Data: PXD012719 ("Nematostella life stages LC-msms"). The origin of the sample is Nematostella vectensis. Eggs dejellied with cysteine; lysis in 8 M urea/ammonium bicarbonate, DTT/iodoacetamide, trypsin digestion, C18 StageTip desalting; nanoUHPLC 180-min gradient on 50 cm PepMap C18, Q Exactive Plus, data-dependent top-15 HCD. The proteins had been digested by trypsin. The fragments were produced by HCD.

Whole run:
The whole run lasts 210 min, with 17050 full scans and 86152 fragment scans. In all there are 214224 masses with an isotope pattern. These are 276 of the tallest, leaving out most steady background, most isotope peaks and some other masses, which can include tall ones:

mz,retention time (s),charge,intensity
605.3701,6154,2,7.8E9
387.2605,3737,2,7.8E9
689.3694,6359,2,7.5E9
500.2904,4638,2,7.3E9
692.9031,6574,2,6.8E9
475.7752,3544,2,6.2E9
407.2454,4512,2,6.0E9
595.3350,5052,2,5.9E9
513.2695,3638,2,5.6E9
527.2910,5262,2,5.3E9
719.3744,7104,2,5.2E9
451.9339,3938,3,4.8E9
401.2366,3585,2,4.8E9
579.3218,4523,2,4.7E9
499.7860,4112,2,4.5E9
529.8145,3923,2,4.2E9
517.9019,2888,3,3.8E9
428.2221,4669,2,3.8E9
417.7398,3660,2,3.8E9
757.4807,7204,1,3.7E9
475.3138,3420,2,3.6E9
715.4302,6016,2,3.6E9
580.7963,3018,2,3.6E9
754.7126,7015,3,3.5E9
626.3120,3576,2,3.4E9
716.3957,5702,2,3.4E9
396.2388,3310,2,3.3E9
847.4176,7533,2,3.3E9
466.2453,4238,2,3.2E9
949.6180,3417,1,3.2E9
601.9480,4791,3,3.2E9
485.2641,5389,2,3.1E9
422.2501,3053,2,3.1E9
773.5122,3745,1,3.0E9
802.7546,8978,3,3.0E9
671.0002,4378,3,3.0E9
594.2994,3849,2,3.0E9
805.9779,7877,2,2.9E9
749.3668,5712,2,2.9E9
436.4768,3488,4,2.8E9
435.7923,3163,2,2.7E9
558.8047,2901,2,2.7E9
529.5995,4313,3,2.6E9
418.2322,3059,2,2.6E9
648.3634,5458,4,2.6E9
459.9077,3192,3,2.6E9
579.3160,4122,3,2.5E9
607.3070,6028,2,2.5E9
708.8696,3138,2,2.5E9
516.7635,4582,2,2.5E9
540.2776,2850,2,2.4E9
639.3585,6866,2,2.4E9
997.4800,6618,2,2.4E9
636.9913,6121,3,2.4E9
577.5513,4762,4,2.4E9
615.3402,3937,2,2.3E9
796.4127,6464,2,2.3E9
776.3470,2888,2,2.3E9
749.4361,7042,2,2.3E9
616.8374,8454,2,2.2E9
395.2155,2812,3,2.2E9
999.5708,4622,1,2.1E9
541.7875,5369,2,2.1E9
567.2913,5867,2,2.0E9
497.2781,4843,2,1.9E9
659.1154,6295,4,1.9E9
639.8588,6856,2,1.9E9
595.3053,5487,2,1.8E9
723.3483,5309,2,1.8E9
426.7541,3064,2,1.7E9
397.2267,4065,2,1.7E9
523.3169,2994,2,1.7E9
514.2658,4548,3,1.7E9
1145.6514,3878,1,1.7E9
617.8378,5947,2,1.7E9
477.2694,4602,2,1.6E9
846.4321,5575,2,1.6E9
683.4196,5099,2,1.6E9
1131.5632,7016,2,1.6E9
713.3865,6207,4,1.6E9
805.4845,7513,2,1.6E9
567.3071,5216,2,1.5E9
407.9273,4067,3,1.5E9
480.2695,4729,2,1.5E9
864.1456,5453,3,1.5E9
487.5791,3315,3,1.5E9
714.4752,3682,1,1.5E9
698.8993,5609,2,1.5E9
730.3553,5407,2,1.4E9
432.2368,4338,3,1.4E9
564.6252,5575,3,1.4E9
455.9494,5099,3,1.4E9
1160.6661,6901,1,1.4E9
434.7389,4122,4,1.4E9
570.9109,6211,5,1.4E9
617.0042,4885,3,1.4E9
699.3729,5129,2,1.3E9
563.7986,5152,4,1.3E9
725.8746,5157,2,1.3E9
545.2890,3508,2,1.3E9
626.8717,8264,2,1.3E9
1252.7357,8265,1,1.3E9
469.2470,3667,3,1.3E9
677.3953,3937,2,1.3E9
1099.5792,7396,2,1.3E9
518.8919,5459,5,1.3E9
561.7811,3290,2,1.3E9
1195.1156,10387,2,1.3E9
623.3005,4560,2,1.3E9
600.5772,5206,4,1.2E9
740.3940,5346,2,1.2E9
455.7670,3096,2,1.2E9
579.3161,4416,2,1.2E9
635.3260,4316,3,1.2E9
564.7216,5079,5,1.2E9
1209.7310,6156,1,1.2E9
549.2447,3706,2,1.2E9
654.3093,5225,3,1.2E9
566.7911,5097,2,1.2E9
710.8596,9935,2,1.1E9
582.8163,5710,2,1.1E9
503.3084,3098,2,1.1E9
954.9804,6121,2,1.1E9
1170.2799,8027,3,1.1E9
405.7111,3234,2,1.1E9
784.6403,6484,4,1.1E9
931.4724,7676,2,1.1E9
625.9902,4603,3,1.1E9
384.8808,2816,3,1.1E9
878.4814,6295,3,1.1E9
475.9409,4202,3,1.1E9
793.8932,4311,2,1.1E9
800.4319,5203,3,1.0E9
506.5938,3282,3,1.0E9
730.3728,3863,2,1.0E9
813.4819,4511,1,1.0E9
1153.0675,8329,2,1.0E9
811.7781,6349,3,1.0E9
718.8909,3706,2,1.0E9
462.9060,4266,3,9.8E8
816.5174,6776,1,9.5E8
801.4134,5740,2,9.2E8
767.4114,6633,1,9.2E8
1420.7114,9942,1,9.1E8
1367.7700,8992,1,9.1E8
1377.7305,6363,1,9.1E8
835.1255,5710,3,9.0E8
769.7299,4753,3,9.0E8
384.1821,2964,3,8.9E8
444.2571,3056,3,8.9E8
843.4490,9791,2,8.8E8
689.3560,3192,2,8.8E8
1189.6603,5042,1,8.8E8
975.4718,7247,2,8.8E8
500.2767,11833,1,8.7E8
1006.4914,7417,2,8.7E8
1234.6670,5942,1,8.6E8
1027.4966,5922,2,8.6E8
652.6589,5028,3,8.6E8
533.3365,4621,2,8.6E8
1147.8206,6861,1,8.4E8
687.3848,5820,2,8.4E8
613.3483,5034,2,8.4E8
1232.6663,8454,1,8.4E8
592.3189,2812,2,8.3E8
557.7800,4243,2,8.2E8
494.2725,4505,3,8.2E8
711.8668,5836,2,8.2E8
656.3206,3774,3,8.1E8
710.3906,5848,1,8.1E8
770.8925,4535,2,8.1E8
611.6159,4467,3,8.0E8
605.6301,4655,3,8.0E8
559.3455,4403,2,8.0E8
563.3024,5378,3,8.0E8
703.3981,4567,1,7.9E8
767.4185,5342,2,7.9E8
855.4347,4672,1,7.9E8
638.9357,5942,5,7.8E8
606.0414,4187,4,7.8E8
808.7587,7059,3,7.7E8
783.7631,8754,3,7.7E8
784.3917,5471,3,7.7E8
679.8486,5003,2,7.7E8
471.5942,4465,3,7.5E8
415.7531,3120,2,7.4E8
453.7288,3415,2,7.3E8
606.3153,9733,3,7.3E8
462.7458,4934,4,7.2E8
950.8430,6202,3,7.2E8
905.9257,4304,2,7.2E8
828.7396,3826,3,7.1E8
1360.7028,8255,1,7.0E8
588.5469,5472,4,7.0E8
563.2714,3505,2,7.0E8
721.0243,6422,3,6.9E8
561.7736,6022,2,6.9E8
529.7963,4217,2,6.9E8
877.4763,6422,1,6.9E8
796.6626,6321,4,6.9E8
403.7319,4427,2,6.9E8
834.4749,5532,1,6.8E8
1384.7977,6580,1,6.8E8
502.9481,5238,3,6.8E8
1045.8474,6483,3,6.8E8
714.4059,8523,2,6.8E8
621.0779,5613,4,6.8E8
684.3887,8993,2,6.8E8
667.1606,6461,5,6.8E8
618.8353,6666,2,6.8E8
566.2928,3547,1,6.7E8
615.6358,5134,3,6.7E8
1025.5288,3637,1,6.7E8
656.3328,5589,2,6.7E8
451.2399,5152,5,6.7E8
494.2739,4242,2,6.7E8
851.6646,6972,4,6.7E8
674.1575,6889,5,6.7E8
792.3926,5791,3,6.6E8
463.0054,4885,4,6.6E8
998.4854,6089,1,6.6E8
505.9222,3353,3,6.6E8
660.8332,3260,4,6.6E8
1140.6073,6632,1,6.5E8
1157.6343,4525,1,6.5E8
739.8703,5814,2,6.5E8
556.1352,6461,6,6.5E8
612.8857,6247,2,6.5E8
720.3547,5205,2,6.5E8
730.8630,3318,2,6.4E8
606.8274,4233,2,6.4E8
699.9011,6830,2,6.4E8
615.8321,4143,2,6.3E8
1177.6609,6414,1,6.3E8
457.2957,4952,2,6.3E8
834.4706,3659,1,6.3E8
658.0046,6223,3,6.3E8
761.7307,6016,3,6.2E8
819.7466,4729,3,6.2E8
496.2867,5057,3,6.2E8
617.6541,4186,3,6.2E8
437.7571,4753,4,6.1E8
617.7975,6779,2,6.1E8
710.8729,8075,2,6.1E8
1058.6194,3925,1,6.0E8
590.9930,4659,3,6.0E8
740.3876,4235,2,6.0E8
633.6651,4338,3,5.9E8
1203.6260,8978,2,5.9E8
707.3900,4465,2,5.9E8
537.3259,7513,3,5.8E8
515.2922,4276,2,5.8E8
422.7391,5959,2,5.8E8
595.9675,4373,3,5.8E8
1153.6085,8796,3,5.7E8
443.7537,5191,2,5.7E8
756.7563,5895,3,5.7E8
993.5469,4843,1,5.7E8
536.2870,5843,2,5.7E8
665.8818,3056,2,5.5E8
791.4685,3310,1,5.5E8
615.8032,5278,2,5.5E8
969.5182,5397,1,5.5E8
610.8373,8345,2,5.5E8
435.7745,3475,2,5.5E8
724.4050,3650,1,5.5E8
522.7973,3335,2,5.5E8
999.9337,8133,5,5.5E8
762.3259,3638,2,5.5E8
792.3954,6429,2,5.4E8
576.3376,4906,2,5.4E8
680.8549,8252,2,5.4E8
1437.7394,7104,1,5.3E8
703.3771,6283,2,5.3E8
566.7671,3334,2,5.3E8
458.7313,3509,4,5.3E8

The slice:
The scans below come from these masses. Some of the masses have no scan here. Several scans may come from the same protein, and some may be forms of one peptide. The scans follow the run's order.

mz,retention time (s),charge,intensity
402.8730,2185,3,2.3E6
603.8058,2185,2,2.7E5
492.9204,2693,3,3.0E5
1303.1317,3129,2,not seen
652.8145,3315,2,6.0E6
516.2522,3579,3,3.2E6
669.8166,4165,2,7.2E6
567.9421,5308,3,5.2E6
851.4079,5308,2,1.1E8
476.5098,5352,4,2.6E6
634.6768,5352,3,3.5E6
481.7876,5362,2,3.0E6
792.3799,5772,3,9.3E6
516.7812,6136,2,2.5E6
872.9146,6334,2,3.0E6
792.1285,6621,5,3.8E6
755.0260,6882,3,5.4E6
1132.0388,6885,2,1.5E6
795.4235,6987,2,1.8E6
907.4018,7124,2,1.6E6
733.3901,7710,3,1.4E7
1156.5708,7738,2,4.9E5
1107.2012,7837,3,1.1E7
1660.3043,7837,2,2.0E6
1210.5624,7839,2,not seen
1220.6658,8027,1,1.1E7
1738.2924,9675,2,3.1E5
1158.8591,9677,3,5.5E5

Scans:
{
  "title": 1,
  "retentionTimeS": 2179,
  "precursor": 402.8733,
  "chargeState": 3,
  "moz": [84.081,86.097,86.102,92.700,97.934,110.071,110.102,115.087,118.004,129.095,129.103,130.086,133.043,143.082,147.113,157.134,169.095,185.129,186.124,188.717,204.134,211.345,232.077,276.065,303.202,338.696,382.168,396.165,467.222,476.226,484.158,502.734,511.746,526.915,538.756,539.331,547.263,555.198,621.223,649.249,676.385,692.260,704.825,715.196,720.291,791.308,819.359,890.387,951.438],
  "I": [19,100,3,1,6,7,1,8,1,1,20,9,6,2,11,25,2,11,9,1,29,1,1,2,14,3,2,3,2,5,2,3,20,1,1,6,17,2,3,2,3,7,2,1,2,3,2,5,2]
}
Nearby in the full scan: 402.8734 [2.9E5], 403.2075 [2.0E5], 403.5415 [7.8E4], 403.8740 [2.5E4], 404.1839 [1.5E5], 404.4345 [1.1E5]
Putative peptide: IAAC[+57.0215]DHHVVGK - firm
Source protein: Peptidase C1A papain C-terminal domain-containing protein (NEMVEDRAFT_v1g191860, A7SNX0)
Peak annotations: 86.10 immonium L/I, 204.13 y(2), 157.13 a(2), 129.10 y(1)-H2O, 511.75 y(9)²⁺, 84.08 immonium K-NH3, 547.26 y(10)²⁺, 303.20 y(3), 185.13 b(2), 147.11 y(1), 186.12 y(2)-H2O, 130.09 y(1)-NH3, 115.09 int. AA-CO, 110.07 immonium H, 539.33 y(5), 133.04 immonium C(cam), 476.23 y(8)²⁺, 502.73 y(9)-H2O²⁺, 676.39 y(6), 338.70 y(6)²⁺, 951.44 y(8), 143.08 int. AA, 467.22 y(8)-H2O²⁺, 276.07 int. C[+57.0215]D, 484.16 int. AC[+57.0215]DH, 538.76 y(10)-NH3²⁺, 232.08 int. AC[+57.0215]

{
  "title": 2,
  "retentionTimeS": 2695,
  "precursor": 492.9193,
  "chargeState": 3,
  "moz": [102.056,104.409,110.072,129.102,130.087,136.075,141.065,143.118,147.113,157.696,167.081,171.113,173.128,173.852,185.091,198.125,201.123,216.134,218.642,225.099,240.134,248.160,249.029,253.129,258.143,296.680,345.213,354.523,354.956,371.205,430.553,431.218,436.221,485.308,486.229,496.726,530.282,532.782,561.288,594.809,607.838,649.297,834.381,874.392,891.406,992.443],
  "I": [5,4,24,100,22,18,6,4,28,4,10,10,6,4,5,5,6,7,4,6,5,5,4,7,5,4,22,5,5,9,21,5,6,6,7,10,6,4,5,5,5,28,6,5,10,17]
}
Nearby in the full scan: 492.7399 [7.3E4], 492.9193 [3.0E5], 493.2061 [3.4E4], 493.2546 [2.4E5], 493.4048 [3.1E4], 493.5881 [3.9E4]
Putative peptide: SKGLVTGGQYDSHK - firm
Source protein: Peptidase C1A papain C-terminal domain-containing protein (NEMVEDRAFT_v1g191860, A7SNX0)
Peak annotations: 129.10 y(1)-H2O, 147.11 y(1), 649.30 y(5), 110.07 immonium H, 130.09 y(1)-NH3, 136.08 immonium Y, 992.44 y(9), 891.41 y(8), 496.73 y(9)²⁺, 371.21 y(3), 486.23 y(4), 216.13 b(2), 485.31 b(5), 834.38 y(7), 240.13 int. VTG-H2O, 198.13 b(2)-H2O, 258.14 int. VTG

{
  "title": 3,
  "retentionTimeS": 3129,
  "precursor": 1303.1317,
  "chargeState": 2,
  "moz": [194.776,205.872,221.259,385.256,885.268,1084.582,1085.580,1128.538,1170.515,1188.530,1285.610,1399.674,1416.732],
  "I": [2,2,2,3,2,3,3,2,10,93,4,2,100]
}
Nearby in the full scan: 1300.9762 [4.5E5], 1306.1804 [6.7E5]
Putative peptide: none found

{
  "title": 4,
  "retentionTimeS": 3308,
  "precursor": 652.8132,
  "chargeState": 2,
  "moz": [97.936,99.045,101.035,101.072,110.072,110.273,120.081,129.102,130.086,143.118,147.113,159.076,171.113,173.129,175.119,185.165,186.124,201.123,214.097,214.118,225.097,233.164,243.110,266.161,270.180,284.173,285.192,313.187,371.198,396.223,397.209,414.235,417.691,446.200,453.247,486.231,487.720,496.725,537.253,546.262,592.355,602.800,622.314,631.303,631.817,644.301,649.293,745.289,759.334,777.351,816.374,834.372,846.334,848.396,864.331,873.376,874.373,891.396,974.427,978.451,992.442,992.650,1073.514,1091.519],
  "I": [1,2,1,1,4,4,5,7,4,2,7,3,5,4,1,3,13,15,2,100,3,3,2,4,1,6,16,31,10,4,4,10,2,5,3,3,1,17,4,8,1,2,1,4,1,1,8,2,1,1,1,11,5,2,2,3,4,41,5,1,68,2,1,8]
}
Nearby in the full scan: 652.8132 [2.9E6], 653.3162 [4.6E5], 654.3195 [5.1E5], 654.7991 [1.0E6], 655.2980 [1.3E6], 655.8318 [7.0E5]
Relative to scan 2, the neutral mass is about 172.12 Da lighter. The peaks in common include scan 2's y(1), y(3), y(4), y(5), y(7), y(8), y(9) and y(9)²⁺. Shifted by that mass: that scan's b(5) to 313.19 (b(3) here).
Putative peptide: [+43.0058]-GLVTGGQYDSHK - good
Source protein: Peptidase C1A papain C-terminal domain-containing protein (NEMVEDRAFT_v1g191860, A7SNX0)
Peak annotations: 214.12 b(2), 992.44 y(9), 891.40 y(8), 313.19 b(3), 496.73 y(9)²⁺, 285.19 a(3), 201.12 int. VT, 186.12 a(2), 834.37 y(7), 371.20 y(3), 414.24 b(4), 649.29 y(5), 546.26 y(10)²⁺, 1091.52 y(10), 129.10 y(1)-H2O, 147.11 y(1), 284.17 y(2), 974.43 y(9)-H2O, 446.20 y(8)²⁺, 537.25 y(10)-H2O²⁺, 173.13 int. VT-CO, 130.09 y(1)-NH3, 396.22 b(4)-H2O, 110.07 immonium H, 266.16 y(2)-H2O, 874.37 y(8)-NH3, 486.23 y(4), 225.10 int. SH, 453.25 b(5)-H2O, 873.38 y(8)-H2O, 159.08 int. TG, 602.80 y(11)²⁺, 417.69 y(7)²⁺, 243.11 int. GGQ, 759.33 y(6)-H2O, 101.04 b(1), 777.35 y(6), 644.30 precursor-NH3²⁺, 101.07 immonium Q, 487.72 y(9)-H2O²⁺

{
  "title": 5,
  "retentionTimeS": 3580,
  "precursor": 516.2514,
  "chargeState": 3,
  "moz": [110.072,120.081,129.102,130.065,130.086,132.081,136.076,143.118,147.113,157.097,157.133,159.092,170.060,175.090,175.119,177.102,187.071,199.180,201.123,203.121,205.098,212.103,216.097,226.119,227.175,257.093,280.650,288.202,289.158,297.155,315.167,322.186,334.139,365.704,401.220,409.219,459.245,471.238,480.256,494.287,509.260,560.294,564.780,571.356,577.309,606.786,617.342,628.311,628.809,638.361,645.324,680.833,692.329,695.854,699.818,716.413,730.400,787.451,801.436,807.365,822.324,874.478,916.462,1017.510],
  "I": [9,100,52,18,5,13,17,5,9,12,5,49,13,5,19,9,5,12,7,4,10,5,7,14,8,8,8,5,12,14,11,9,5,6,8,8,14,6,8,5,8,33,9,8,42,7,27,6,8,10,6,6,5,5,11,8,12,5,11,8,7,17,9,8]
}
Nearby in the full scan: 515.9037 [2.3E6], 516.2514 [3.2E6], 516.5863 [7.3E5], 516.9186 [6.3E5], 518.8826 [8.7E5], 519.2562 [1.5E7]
Putative peptide: WSQQTDAGITHFR - firm
Source protein: MPN domain-containing protein (NEMVEDRAFT_v1g185061, A7S335)
Peak annotations: 120.08 immonium F, 159.09 immonium W, 560.29 y(4), 175.12 y(1), 459.25 y(3), 730.40 y(6), 801.44 y(7), 322.19 y(2), 916.46 y(8), 564.78 y(10)-NH3²⁺, 110.07 immonium H, 628.81 y(11)-NH3²⁺, 1017.51 y(9), 401.22 y(7)²⁺, 409.22 int. GITH, 280.65 y(4)²⁺, 509.26 y(9)²⁺, 216.10 int. SQ, 628.31 y(11)-H2O²⁺, 365.70 y(6)²⁺, 680.83 y(12)²⁺, 187.07 int. DA

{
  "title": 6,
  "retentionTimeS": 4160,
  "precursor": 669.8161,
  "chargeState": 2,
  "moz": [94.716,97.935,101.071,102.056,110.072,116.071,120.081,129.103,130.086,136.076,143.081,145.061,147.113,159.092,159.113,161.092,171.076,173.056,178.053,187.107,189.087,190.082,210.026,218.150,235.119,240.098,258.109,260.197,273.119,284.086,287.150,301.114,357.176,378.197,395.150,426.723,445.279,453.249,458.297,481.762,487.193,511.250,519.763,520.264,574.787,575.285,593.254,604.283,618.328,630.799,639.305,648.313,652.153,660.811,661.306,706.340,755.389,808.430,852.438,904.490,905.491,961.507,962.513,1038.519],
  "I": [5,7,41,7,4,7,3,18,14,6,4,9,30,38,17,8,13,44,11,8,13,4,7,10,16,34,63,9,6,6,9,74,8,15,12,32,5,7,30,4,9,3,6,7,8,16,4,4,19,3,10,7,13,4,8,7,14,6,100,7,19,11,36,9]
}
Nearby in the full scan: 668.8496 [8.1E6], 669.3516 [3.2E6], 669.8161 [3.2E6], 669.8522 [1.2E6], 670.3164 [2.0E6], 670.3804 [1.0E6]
Putative peptide: [+43.0058]-EQWPHC[+57.0215]PTIK - good
Source protein: Peptidase C1A papain C-terminal domain-containing protein (NEMVEDRAFT_v1g191860, A7SNX0)
Peak annotations: 852.44 y(7), 301.11 b(2), 173.06 b(1), 101.07 immonium Q, 159.09 immonium W, 426.72 y(7)²⁺, 147.11 y(1), 458.30 y(4), 618.33 y(5), 129.10 y(1)-H2O, 235.12 int. PH, 378.20 y(6)²⁺, 755.39 y(6), 130.09 y(1)-NH3, 395.15 int. PHC[+57.0215], 260.20 y(2), 487.19 b(3), 145.06 a(1), 1038.52 y(8), 574.79 y(9)-H2O²⁺, 661.31 precursor-NH3²⁺, 520.26 y(8)²⁺ iso1, 102.06 immonium E, 273.12 a(2), 519.76 y(8)²⁺, 284.09 b(2)-NH3, 110.07 immonium H, 660.81 precursor-H2O²⁺, 593.25 int. PHC[+57.0215]PT, 511.25 y(8)-NH3²⁺

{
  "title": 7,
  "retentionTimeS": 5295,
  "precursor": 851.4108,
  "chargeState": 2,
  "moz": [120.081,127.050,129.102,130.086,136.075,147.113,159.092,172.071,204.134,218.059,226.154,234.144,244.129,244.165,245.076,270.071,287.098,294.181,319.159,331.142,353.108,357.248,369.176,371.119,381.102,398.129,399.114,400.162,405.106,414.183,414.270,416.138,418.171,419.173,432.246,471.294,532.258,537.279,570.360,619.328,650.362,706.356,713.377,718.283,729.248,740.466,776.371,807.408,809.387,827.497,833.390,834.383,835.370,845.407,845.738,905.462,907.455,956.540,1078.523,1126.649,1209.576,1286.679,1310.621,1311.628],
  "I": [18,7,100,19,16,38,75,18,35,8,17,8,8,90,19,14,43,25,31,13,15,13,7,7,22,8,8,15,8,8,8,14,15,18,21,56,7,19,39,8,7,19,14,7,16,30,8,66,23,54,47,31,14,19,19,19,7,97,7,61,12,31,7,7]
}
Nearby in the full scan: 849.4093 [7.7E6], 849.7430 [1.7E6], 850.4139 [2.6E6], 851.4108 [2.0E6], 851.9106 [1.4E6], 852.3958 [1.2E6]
Putative peptide: GNDEC[+57.0215]GIESGIVGGLPK - firm
Source protein: Peptidase C1A papain C-terminal domain-containing protein (NEMVEDRAFT_v1g191860, A7SNX0)
Peak annotations: 129.10 y(1)-H2O, 956.54 y(10), 244.17 y(2), 1126.65 y(12), 471.29 y(5), 827.50 y(9), 287.10 b(3), 570.36 y(6), 147.11 y(1), 1286.68 y(13), 740.47 y(8), 130.09 y(1)-NH3, 245.08 int. DE, 172.07 b(2), 226.15 y(2)-H2O, 729.25 b(7)-NH3, 416.14 b(4), 270.07 b(3)-NH3, 331.14 int. C[+57.0215]GI, 357.25 y(3), 405.11 int. DEC[+57.0215], 399.11 b(4)-NH3, 218.06 int. C[+57.0215]G, 414.27 y(4), 398.13 b(4)-H2O

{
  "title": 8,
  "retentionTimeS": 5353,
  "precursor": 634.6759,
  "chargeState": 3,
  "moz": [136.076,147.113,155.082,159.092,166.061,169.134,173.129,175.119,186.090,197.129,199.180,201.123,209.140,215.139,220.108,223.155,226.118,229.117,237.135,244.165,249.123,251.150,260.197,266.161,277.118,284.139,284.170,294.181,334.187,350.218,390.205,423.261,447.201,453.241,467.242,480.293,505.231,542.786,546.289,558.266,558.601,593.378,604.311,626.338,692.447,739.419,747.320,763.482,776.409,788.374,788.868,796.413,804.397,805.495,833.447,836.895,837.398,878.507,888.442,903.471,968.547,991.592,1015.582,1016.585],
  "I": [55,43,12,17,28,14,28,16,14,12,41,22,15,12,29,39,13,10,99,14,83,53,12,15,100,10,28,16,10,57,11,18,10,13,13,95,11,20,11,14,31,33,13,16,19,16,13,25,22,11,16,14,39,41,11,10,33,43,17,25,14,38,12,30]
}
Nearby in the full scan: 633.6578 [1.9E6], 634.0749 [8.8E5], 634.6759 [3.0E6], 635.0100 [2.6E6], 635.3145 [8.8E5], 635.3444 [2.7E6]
Putative peptide: VHLPWYHYPSVVYIK with an M+1 precursor - firm
Source protein: MPN domain-containing protein (NEMVEDRAFT_v1g185061, A7S335)
Peak annotations: 237.14 b(2), 350.22 b(3), 136.08 immonium Y, 147.11 y(1), 776.41 y(12)²⁺, 423.26 y(3), 159.09 immonium W, 209.14 a(2), 968.55 y(8), 796.41 b(6), 467.24 b(7)²⁺, 260.20 y(2), 546.29 int. PSVVY, 447.20 int. PWY

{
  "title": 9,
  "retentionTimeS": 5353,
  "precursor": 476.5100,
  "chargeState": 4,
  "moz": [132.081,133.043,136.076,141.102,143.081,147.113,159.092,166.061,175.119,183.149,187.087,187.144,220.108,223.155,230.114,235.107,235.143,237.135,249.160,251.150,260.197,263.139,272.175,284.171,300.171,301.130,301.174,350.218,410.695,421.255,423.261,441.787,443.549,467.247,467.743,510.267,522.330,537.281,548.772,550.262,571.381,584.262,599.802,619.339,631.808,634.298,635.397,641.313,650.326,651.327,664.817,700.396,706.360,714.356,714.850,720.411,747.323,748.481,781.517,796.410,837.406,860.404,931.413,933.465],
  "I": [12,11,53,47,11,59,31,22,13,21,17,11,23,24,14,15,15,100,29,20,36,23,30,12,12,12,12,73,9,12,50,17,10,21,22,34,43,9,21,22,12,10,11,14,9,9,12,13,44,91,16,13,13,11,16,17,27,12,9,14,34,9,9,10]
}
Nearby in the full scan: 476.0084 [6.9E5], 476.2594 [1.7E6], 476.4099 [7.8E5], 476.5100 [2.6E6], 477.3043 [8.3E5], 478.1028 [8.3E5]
Putative peptide: VHLPWYHYPSVVYIK with an M+2 precursor - firm
Source protein: MPN domain-containing protein (NEMVEDRAFT_v1g185061, A7S335)
Peak annotations: 237.14 b(2), 350.22 b(3), 147.11 y(1), 136.08 immonium Y, 423.26 y(3), 522.33 y(4), 260.20 y(2), 159.09 immonium W, 747.32 int. PWYHY, 548.77 b(8)²⁺, 796.41 b(6), 584.26 int. PWYH, 933.47 b(7), 631.81 b(10)-H2O²⁺

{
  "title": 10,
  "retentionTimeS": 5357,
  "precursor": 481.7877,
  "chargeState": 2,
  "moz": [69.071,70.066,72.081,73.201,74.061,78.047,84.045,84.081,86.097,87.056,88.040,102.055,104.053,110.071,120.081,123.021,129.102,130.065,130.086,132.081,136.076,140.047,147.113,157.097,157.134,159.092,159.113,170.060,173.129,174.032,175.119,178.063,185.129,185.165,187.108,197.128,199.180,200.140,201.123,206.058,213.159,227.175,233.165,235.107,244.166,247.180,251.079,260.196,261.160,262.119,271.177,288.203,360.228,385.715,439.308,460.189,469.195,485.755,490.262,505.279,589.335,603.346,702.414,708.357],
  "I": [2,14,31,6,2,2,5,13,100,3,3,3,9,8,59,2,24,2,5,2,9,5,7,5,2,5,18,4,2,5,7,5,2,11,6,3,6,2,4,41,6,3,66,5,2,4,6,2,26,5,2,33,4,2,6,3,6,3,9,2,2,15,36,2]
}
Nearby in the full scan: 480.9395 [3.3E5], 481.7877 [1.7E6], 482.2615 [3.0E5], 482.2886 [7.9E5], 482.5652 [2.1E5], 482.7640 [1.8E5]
Putative peptide: FIVISDLR - firm
Source protein: MPN domain-containing protein (NEMVEDRAFT_v1g185061, A7S335)
Peak annotations: 86.10 immonium L/I, 233.17 a(2), 120.08 immonium F, 702.41 y(6), 288.20 y(2), 72.08 immonium V, 261.16 b(2), 603.35 y(5), 185.17 int. IV-CO, 490.26 y(4), 175.12 y(1), 213.16 int. IV, 360.23 b(3), 201.12 int. IS, 88.04 immonium D, 173.13 int. IS-CO, 271.18 y(2)-NH3

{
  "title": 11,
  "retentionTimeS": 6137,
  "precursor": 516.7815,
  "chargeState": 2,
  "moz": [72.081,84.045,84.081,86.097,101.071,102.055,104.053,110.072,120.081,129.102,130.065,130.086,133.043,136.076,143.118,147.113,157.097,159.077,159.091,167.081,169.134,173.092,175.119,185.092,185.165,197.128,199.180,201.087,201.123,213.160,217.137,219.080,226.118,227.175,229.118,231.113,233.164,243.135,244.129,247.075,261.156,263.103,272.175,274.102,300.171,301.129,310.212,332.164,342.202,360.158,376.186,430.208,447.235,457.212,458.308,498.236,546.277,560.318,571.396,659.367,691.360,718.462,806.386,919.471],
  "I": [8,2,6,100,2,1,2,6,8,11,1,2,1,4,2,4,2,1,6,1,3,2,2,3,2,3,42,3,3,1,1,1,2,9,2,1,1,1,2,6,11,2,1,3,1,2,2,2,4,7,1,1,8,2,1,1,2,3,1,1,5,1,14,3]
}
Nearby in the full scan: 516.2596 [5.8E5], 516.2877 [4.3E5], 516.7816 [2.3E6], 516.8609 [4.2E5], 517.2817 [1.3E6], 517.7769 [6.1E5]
Putative peptide: LLDMLWNK - firm
Source protein: COP9 signalosome complex subunit 5 (NEMVEDRAFT_v1g182399, A7RVE8)
Peak annotations: 86.10 immonium L/I, 199.18 a(2), 806.39 y(6), 129.10 y(1)-H2O, 261.16 y(2), 227.18 b(2), 447.24 y(3), 360.16 int. LDM, 159.09 immonium W, 84.08 immonium K-NH3, 247.08 int. DM, 691.36 y(5), 147.11 y(1), 342.20 b(3), 201.12 int. LD-CO, 560.32 y(4), 919.47 y(7), 130.09 y(1)-NH3, 104.05 immonium M, 244.13 y(2)-NH3, 301.13 int. WN, 229.12 int. LD, 219.08 int. DM-CO, 430.21 y(3)-NH3, 300.17 int. LW, 272.18 int. LW-CO

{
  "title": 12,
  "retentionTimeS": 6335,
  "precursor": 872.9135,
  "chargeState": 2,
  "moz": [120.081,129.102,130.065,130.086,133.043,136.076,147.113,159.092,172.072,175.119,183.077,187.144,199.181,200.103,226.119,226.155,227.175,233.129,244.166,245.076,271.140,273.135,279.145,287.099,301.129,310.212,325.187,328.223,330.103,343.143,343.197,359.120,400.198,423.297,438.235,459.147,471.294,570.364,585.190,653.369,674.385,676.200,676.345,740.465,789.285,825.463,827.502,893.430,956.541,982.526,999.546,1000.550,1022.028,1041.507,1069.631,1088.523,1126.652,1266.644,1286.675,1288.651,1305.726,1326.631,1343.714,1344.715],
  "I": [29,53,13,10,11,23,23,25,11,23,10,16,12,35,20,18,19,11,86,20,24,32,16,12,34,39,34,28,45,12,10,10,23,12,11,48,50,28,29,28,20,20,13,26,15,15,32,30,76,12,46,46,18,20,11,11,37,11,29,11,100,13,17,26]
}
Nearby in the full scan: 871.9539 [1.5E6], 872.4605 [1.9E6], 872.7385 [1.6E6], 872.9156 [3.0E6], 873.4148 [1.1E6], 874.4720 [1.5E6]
Against scan 7, this peptide measures about 43.01 Da heavier. Recurring here: scan 7's y(2), y(5), y(6), y(8), y(9), y(10), y(12) and y(13). Moved by the same mass: scan 7's b(3) to 330.10, b(4) to 459.15.
Putative peptide: [+43.0058]-GNDEC[+57.0215]GIESGIVGGLPK - good
Source protein: Peptidase C1A papain C-terminal domain-containing protein (NEMVEDRAFT_v1g191860, A7SNX0)
Peak annotations: 244.17 y(2), 956.54 y(10), 129.10 y(1)-H2O, 471.29 y(5), 459.15 b(4), 330.10 b(3), 1126.65 y(12), 325.19 int. GGLP, 827.50 y(9), 1286.68 y(13), 570.36 y(6), 740.47 y(8), 147.11 y(1), 676.20 b(6), 226.16 y(2)-H2O, 789.29 b(7), 1069.63 y(11), 133.04 immonium C(cam), 359.12 int. NDE, 130.09 y(1)-NH3

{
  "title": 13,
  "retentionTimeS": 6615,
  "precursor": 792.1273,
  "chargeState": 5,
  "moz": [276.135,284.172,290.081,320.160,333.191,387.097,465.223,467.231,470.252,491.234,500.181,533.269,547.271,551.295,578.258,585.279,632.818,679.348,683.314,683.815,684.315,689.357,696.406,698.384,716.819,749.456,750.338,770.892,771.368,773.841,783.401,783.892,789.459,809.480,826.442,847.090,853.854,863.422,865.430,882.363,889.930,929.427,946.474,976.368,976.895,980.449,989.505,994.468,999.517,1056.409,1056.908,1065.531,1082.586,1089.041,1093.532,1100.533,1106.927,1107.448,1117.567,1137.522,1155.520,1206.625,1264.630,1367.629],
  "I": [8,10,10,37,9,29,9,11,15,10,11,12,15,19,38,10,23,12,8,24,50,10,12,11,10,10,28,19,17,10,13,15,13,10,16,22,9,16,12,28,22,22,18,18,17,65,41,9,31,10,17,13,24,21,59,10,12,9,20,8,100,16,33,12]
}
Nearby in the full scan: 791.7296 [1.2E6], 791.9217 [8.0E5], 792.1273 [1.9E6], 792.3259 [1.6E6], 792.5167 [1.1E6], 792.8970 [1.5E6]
Putative peptide: VMPHISAEDLLSC[+57.0215]C[+57.0215]ETC[+57.0215]GMGC[+57.0215]NGGYPESAWDHWK with an M+2 precursor - firm
Source protein: Peptidase C1A papain C-terminal domain-containing protein (NEMVEDRAFT_v1g191860, A7SNX0)
Peak annotations: 1155.52 y(9), 980.45 b(9), 1093.53 b(10), 578.26 y(9)²⁺, 882.36 y(15)²⁺, 929.43 y(7), 1056.91 y(18)²⁺ iso1, 1206.63 b(11), 470.25 y(3), 547.27 b(10)²⁺, 865.43 b(8), 1106.93 y(19)²⁺, 716.82 y(12)²⁺, 773.84 y(13)²⁺, 1056.41 y(18)²⁺, 585.28 y(4), 333.19 y(2), 465.22 b(4), 853.85 y(14)²⁺, 1137.52 y(9)-H2O

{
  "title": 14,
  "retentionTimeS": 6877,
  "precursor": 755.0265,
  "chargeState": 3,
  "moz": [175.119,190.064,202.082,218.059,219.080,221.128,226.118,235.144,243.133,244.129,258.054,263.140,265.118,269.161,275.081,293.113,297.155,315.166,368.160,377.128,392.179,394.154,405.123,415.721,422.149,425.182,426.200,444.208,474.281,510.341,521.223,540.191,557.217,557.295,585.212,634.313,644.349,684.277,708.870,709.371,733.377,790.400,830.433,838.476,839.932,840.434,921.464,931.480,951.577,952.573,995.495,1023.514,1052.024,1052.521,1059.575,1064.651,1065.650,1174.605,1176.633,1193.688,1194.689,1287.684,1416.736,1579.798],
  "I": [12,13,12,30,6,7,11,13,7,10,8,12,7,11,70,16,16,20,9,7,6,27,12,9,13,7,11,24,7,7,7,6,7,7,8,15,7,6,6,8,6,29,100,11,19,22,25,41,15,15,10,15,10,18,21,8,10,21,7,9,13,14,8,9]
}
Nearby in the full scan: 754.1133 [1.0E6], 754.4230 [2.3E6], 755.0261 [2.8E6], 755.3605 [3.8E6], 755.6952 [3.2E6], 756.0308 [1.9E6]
Putative peptide: C[+57.0215]GGFYVYELDKTPVC[+57.0215]WLR - firm
Source protein: UMOD/GP2/OIT3-like D8C domain-containing protein (NEMVEDRAFT_v1g9081, A7TBK4)
Peak annotations: 830.43 y(6), 275.08 b(3), 931.48 y(7), 218.06 b(2), 790.40 y(12)²⁺, 394.15 a(4), 921.46 y(14)²⁺, 840.43 y(13)²⁺ iso1, 1059.58 y(8), 1174.61 y(9), 839.93 y(13)²⁺, 1052.52 y(17)²⁺ iso1, 293.11 int. YE, 634.31 y(4), 1023.51 y(16)²⁺, 1287.68 y(10), 422.15 b(4), 235.14 int. YV-CO, 190.06 a(2), 263.14 int. YV, 175.12 y(1), 426.20 int. YVY, 1052.02 y(17)²⁺, 244.13 int. DK, 1579.80 y(12), 415.72 y(6)²⁺, 368.16 int. GFY, 585.21 b(5), 1416.74 y(11), 709.37 y(11)²⁺ iso1, 521.22 int. YELD, 265.12 int. YE-CO, 243.13 int. EL, 557.22 a(5), 644.35 y(10)²⁺, 474.28 y(3), 425.18 int. GGFY, 733.38 y(5), 392.18 int. VYE, 684.28 b(6), 708.87 y(11)²⁺

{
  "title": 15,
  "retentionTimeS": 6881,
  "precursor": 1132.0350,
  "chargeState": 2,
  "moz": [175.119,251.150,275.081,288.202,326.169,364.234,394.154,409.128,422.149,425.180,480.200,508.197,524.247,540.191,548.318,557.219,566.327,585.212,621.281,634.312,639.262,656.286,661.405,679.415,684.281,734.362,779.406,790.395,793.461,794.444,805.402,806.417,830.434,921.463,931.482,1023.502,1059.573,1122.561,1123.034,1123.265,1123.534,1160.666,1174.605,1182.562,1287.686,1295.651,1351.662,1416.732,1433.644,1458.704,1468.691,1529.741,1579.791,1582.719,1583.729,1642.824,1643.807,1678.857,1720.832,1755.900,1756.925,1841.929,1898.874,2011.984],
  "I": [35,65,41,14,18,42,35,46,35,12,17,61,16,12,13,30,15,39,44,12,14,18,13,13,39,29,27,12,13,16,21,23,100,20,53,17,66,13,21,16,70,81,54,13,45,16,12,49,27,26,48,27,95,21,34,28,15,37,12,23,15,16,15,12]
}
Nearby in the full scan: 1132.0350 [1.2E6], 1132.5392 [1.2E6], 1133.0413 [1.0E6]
Same neutral mass as scan 14, in a different charge state and at about the same time. The peaks in common include scan 14's y(8), y(9), y(10), y(11), y(12), y(12)²⁺, y(14)²⁺ and y(16)²⁺.
Putative peptide: C[+57.0215]GGFYVYELDKTPVC[+57.0215]WLR - firm
Source protein: UMOD/GP2/OIT3-like D8C domain-containing protein (NEMVEDRAFT_v1g9081, A7TBK4)
Peak annotations: 830.43 y(6), 1579.79 y(12), 1123.53 precursor-NH3²⁺, 1059.57 y(8), 1174.61 y(9), 931.48 y(7), 1416.73 y(11), 1287.69 y(10), 275.08 b(3), 684.28 b(6), 585.21 b(5), 1678.86 y(13), 422.15 b(4), 394.15 a(4), 175.12 y(1), 557.22 a(5), 1433.64 b(12), 1123.03 precursor-H2O²⁺, 921.46 y(14)²⁺, 656.29 a(6), 1023.50 y(16)²⁺, 1841.93 y(14), 288.20 y(2), 634.31 y(4), 790.40 y(12)²⁺, 425.18 int. GGFY

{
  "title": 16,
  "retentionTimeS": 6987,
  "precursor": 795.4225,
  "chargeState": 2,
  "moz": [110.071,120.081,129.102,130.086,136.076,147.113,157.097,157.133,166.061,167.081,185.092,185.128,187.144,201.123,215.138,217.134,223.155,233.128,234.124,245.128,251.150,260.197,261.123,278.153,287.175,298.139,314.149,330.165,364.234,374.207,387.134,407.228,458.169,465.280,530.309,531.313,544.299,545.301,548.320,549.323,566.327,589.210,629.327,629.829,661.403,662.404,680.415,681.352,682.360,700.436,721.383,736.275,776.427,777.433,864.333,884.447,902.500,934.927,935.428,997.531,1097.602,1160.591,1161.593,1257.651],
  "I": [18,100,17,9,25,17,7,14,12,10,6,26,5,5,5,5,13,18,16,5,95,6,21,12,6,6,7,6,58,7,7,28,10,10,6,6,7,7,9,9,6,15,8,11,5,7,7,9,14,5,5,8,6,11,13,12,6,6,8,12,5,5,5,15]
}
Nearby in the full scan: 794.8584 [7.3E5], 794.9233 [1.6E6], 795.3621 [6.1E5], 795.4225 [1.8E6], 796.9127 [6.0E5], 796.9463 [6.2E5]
Putative peptide: IAFPYLYNSLPYK with an M+1 precursor - firm
Source protein: MPN domain-containing protein (NEMVEDRAFT_v1g185061, A7S335)
Peak annotations: 120.08 immonium F, 407.23 y(3), 185.13 b(2), 136.08 immonium Y, 147.11 y(1), 129.10 y(1)-H2O, 1257.65 y(10), 157.13 a(2), 997.53 y(8), 884.45 y(7), 629.83 y(10)²⁺ iso1, 130.09 y(1)-NH3, 629.33 y(10)²⁺, 374.21 int. PYL, 1161.59 y(9) iso1, 1160.59 y(9), 721.38 y(6)

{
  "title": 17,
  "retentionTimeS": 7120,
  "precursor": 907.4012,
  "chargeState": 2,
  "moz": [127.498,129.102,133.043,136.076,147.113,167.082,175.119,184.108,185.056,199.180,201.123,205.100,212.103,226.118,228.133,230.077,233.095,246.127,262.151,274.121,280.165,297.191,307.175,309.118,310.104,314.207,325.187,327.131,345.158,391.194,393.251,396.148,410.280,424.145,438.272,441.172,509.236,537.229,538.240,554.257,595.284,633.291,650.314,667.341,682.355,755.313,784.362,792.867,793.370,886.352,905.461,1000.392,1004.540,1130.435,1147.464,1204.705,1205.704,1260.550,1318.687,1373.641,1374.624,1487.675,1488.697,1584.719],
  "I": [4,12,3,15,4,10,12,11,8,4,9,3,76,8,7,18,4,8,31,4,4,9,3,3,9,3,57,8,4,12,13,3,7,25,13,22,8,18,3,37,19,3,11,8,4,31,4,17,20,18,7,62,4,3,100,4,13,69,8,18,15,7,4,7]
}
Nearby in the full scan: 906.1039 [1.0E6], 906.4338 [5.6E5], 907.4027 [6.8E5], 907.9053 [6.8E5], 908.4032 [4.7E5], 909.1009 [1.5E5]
Putative peptide: DNPNLLFNMC[+57.0215]GFESR - firm
Source protein: MPN domain-containing protein (NEMVEDRAFT_v1g185061, A7S335)
Peak annotations: 1147.46 y(9), 212.10 int. NP, 1260.55 y(10), 1000.39 y(8), 325.19 int. PNL, 554.26 b(5), 755.31 y(6), 262.15 y(2), 424.15 b(4)-NH3, 441.17 b(4), 793.37 y(13)²⁺ iso1, 595.28 y(5), 886.35 y(7), 230.08 b(2), 1373.64 y(11), 537.23 b(5)-NH3, 792.87 y(13)²⁺, 438.27 int. PNLL, 175.12 y(1), 391.19 y(3), 184.11 int. NP-CO, 650.31 b(6)-NH3, 310.10 b(3)-NH3, 667.34 b(6), 327.13 b(3), 1487.68 y(12), 228.13 int. NL, 1584.72 y(13), 784.36 y(13)-NH3²⁺, 309.12 b(3)-H2O, 133.04 immonium C(cam), 1130.44 y(9)-NH3

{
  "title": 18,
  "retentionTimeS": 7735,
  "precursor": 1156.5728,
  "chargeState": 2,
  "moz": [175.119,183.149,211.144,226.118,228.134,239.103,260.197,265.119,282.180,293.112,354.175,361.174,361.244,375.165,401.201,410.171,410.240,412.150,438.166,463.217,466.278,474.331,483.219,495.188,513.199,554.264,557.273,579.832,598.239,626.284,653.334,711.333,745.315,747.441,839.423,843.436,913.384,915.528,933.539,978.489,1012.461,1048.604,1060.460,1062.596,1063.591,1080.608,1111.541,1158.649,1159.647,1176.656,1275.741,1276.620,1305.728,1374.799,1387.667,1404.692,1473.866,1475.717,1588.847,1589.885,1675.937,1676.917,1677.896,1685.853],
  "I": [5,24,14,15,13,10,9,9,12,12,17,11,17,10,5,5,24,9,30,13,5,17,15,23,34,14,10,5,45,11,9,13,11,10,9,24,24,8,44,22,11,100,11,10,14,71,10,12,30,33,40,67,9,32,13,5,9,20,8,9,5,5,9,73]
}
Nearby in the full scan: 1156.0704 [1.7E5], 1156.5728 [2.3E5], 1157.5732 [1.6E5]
Putative peptide: EYYGIPIAQPSNPVEVMFEK with an M+1 precursor - good
Source protein: Glutathione S-transferase kappa (NEMVEDRAFT_v1g244928, A7SFL2)
Peak annotations: 1685.85 y(15), 1276.62 y(11), 513.20 b(4), 438.17 b(3)-H2O, 843.44 y(15)²⁺, 410.24 int. PIAQ, 495.19 b(4)-H2O, 978.49 y(8), 1475.72 y(13), 554.26 y(4), 1387.67 y(12)-NH3, 293.11 b(2), 282.18 int. PIA, 626.28 b(5), 265.12 a(2), 653.33 y(5), 1404.69 y(12)

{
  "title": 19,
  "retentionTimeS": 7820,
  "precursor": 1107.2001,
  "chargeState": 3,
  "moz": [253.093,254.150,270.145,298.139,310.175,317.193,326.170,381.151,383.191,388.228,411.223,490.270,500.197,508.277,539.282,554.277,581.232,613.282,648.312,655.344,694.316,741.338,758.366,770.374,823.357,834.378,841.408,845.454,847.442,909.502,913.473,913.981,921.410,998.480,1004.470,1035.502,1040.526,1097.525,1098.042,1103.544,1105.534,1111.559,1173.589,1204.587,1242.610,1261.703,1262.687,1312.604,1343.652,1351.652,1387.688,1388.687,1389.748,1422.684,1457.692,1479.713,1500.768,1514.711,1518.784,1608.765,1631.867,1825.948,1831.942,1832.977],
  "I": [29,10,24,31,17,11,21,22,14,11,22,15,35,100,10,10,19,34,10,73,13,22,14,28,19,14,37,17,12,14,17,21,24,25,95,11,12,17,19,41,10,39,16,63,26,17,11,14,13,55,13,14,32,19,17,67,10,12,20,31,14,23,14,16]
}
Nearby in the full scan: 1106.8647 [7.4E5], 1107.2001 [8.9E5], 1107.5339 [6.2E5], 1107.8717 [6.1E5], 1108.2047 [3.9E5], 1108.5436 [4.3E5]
Putative peptide: SDPAEIQKEIMTNGPVEGAFTVYADFPTYK with an M+1 precursor - firm
Source protein: Peptidase C1A papain C-terminal domain-containing protein (NEMVEDRAFT_v1g191860, A7SNX0)
Peak annotations: 508.28 y(4), 1004.47 y(8), 655.34 y(5), 1479.71 y(13), 1204.59 y(10), 1351.65 y(11), 1103.54 y(9), 1111.56 b(10), 841.41 y(7), 500.20 b(5), 613.28 b(6), 298.14 int. PAE, 1608.77 y(14), 770.37 y(6), 1242.61 b(11), 998.48 b(9), 741.34 b(7), 411.22 y(3), 326.17 int. PVE, 1422.68 y(12), 1457.69 b(13), 310.18 y(2), 490.27 y(4)-H2O, 383.19 int. GPVE, 1343.65 b(12), 1514.71 b(14), 254.15 int. GPV, 539.28 int. PAEIQ

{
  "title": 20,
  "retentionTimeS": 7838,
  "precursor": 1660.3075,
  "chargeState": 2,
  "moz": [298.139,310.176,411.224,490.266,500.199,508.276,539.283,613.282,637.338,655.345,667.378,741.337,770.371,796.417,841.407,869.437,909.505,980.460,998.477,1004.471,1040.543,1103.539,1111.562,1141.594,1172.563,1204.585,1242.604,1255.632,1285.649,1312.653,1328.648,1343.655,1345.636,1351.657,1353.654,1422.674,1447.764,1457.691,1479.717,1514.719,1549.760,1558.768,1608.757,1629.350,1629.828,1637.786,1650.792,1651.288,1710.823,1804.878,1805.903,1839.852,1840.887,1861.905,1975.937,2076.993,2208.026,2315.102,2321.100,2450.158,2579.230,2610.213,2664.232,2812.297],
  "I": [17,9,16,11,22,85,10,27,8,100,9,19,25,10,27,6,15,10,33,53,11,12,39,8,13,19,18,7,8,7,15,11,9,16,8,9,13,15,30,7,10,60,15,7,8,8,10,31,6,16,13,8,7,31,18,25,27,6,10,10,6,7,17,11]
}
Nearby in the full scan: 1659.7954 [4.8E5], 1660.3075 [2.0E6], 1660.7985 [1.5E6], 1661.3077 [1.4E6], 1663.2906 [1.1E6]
Putative peptide: SDPAEIQKEIMTNGPVEGAFTVYADFPTYK with an M+1 precursor - firm
Source protein: Peptidase C1A papain C-terminal domain-containing protein (NEMVEDRAFT_v1g191860, A7SNX0)
Peak annotations: 655.35 y(5), 508.28 y(4), 1558.77 y(28)²⁺, 1004.47 y(8), 1111.56 b(10), 998.48 b(9), 1861.91 y(17), 1651.29 precursor-NH3²⁺, 1479.72 y(13), 613.28 b(6), 2208.03 y(20), 841.41 y(7), 770.37 y(6), 2076.99 y(19), 500.20 b(5), 1204.59 y(10), 741.34 b(7), 1242.60 b(11), 1975.94 y(18), 2664.23 b(25), 298.14 int. PAE, 1804.88 y(16), 1351.66 y(11), 411.22 y(3), 1608.76 y(14), 1457.69 b(13), 1103.54 y(9), 490.27 y(4)-H2O, 1343.66 b(12), 539.28 int. PAEIQ, 2450.16 y(22), 1650.79 precursor-H2O²⁺, 980.46 b(9)-H2O, 1549.76 y(28)-H2O²⁺, 2321.10 y(21), 310.18 y(2), 667.38 int. PAEIQK, 637.34 y(5)-H2O, 1353.65 y(24)²⁺, 1514.72 b(14), 2315.10 b(22), 1710.82 b(16), 869.44 b(8)

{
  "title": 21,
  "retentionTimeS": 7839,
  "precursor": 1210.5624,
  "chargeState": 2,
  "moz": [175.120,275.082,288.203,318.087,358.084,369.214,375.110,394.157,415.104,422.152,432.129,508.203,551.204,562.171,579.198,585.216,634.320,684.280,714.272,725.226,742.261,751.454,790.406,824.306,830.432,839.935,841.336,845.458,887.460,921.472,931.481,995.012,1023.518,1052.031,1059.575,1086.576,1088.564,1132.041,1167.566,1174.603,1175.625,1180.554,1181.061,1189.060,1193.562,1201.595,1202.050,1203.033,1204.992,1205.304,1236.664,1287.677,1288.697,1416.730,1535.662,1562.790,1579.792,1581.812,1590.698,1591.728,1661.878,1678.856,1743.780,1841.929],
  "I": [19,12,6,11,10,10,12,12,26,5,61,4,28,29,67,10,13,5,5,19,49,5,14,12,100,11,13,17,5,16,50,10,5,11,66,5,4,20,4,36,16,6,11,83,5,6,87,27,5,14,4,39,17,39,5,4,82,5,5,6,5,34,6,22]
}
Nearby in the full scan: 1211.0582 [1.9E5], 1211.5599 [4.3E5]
Relative to scan 14, the neutral mass is about 157.05 Da heavier. The peaks in common include that scan's y(10), y(11), y(12), y(12)²⁺, y(13)²⁺, y(14)²⁺, y(16)²⁺ and y(17)²⁺. Shifted by that mass: scan 14's b(2) to 375.11 (b(3) here), b(3) to 432.13 (b(4) here), b(4) to 579.20 (b(5) here), b(5) to 742.26 (b(6) here), b(6) to 841.34 (b(7) here).
Putative peptide: [+43.0058]-NC[+57.0215]GGFYVYELDKTPVC[+57.0215]WLR - fair
Source protein: UMOD/GP2/OIT3-like D8C domain-containing protein (NEMVEDRAFT_v1g9081, A7TBK4), if the peptide is right
Peak annotations: 830.43 y(6), 1202.05 precursor-NH3²⁺, 1579.79 y(12), 579.20 b(5), 1059.58 y(8), 432.13 b(4), 931.48 y(7), 742.26 b(6), 1416.73 y(11), 1287.68 y(10), 1174.60 y(9), 1678.86 y(13), 562.17 b(5)-NH3, 551.20 a(5), 415.10 b(4)-NH3, 1841.93 y(14), 1132.04 y(18)²⁺, 175.12 y(1), 725.23 b(6)-NH3, 921.47 y(14)²⁺, 790.41 y(12)²⁺, 634.32 y(4), 841.34 b(7), 375.11 b(3), 824.31 b(7)-NH3, 275.08 int. C[+57.0215]GG, 1052.03 y(17)²⁺, 318.09 b(2), 839.94 y(13)²⁺, 995.01 y(15)²⁺, 358.08 b(3)-NH3, 288.20 y(2), 714.27 a(6), 1590.70 b(13), 422.15 int. C[+57.0215]GGF, 1023.52 y(16)²⁺, 1562.79 y(12)-NH3

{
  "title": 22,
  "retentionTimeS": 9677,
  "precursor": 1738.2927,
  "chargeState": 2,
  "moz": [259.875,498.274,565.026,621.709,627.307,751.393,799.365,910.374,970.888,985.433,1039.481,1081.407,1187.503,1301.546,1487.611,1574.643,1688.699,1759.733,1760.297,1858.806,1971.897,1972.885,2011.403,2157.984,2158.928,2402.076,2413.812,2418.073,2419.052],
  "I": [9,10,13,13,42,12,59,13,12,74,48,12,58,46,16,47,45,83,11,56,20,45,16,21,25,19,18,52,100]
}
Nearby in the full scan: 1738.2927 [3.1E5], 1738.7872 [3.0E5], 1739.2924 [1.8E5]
Putative peptide: ILGWGEENGTPYWLVANSWNSDWGDEGFFK with an M+1 precursor - good
Source protein: Peptidase C1A papain C-terminal domain-containing protein (NEMVEDRAFT_v1g191860, A7SNX0)
Peak annotations: 1759.73 y(15), 985.43 y(8), 799.37 y(7), 1187.50 y(10), 1858.81 y(16), 2418.07 y(20), 1039.48 b(10)-H2O, 1574.64 y(13), 1301.55 y(11), 1688.70 y(14), 1972.89 y(17) iso1, 627.31 y(5), 2157.98 y(18), 1971.90 y(17), 1487.61 y(12), 498.27 y(4)

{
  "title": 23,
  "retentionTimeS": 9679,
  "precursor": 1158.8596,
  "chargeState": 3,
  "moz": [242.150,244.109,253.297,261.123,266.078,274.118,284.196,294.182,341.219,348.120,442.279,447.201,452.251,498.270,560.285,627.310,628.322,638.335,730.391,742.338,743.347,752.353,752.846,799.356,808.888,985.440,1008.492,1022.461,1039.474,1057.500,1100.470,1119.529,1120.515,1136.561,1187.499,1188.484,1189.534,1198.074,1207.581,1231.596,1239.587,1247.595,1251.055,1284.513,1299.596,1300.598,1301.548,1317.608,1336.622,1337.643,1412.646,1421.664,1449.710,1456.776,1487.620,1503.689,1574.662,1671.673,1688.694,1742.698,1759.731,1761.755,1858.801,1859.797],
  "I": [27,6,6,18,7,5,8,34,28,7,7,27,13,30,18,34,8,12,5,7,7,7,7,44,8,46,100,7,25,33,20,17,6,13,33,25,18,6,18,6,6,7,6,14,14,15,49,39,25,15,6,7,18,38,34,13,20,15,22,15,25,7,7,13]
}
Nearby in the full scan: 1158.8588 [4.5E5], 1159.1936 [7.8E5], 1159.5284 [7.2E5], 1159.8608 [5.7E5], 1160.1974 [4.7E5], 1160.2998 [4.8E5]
Putative peptide: ILGWGEENGTPYWLVANSWNSDWGDEGFFK - firm
Source protein: Peptidase C1A papain C-terminal domain-containing protein (NEMVEDRAFT_v1g191860, A7SNX0)
Peak annotations: 1301.55 y(11), 985.44 y(8), 799.36 y(7), 1317.61 b(12), 294.18 y(2), 1487.62 y(12), 627.31 y(5), 1057.50 b(10), 1187.50 y(10), 498.27 y(4), 447.20 int. PYW, 1759.73 y(15), 1039.47 b(10)-H2O, 1688.69 y(14), 1574.66 y(13), 1100.47 y(9), 261.12 int. PY, 560.29 int. PYWL, 1300.60 b(12)-H2O iso1, 1742.70 y(15)-NH3, 1671.67 y(14)-NH3, 1284.51 y(11)-NH3, 1299.60 b(12)-H2O, 1503.69 b(13), 1859.80 y(16) iso1, 638.34 b(6)-H2O, 284.20 b(3), 742.34 y(6), 1858.80 y(16), 244.11 int. GW, 1251.06 y(21)-H2O²⁺, 274.12 int. SW, 730.39 int. PYWLVA

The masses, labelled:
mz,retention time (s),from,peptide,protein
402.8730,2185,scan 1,IAAC[+57.0215]DHHVVGK,Peptidase C1A papain C-terminal domain-containing protein (A7SNX0)
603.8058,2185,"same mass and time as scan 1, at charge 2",IAAC[+57.0215]DHHVVGK,Peptidase C1A papain C-terminal domain-containing protein (A7SNX0)
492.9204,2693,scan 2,SKGLVTGGQYDSHK,Peptidase C1A papain C-terminal domain-containing protein (A7SNX0)
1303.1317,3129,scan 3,unlabelled,-
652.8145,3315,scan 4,[+43.0058]-GLVTGGQYDSHK,Peptidase C1A papain C-terminal domain-containing protein (A7SNX0)
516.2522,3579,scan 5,WSQQTDAGITHFR,MPN domain-containing protein (A7S335)
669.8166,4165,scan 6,[+43.0058]-EQWPHC[+57.0215]PTIK,Peptidase C1A papain C-terminal domain-containing protein (A7SNX0)
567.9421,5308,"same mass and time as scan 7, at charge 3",GNDEC[+57.0215]GIESGIVGGLPK,Peptidase C1A papain C-terminal domain-containing protein (A7SNX0)
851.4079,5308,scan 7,GNDEC[+57.0215]GIESGIVGGLPK,Peptidase C1A papain C-terminal domain-containing protein (A7SNX0)
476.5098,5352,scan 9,VHLPWYHYPSVVYIK with an M+2 precursor,MPN domain-containing protein (A7S335)
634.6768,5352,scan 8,VHLPWYHYPSVVYIK with an M+1 precursor,MPN domain-containing protein (A7S335)
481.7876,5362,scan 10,FIVISDLR,MPN domain-containing protein (A7S335)
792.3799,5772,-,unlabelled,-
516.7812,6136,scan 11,LLDMLWNK,COP9 signalosome complex subunit 5 (A7RVE8)
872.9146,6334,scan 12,[+43.0058]-GNDEC[+57.0215]GIESGIVGGLPK,Peptidase C1A papain C-terminal domain-containing protein (A7SNX0)
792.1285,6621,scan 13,VMPHISAEDLLSC[+57.0215]C[+57.0215]ETC[+57.0215]GMGC[+57.0215]NGGYPESAWDHWK with an M+2 precursor,Peptidase C1A papain C-terminal domain-containing protein (A7SNX0)
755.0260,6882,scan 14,C[+57.0215]GGFYVYELDKTPVC[+57.0215]WLR,UMOD/GP2/OIT3-like D8C domain-containing protein (A7TBK4)
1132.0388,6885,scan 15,C[+57.0215]GGFYVYELDKTPVC[+57.0215]WLR,UMOD/GP2/OIT3-like D8C domain-containing protein (A7TBK4)
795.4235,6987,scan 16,IAFPYLYNSLPYK with an M+1 precursor,MPN domain-containing protein (A7S335)
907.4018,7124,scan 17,DNPNLLFNMC[+57.0215]GFESR,MPN domain-containing protein (A7S335)
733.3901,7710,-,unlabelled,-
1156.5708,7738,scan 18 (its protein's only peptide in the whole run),EYYGIPIAQPSNPVEVMFEK with an M+1 precursor,Glutathione S-transferase kappa (A7SFL2) (rests on one peptide)
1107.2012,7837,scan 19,SDPAEIQKEIMTNGPVEGAFTVYADFPTYK with an M+1 precursor,Peptidase C1A papain C-terminal domain-containing protein (A7SNX0)
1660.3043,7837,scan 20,SDPAEIQKEIMTNGPVEGAFTVYADFPTYK with an M+1 precursor,Peptidase C1A papain C-terminal domain-containing protein (A7SNX0)
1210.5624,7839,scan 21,[+43.0058]-NC[+57.0215]GGFYVYELDKTPVC[+57.0215]WLR (uncertain),"UMOD/GP2/OIT3-like D8C domain-containing protein (A7TBK4), if the peptide is right"
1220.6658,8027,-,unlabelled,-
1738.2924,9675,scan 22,ILGWGEENGTPYWLVANSWNSDWGDEGFFK with an M+1 precursor,Peptidase C1A papain C-terminal domain-containing protein (A7SNX0)
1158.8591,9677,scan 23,ILGWGEENGTPYWLVANSWNSDWGDEGFFK,Peptidase C1A papain C-terminal domain-containing protein (A7SNX0)

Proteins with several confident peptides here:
- Scans 1, 2, 4, 6, 7, 12, 13, 19, 20, 22 and 23: 8 peptides of Peptidase C1A papain C-terminal domain-containing protein (NEMVEDRAFT_v1g191860, A7SNX0). These scans cover residues 12-21, 53-100, 107-117, 157-186, 205-234 and 238-254 of its 259 residues.
- Scans 5, 8, 9, 10, 16 and 17: 5 peptides of MPN domain-containing protein (NEMVEDRAFT_v1g185061, A7S335). These scans cover residues 253-280, 1120-1134, 1281-1293 and 2053-2060 of its 2274 residues.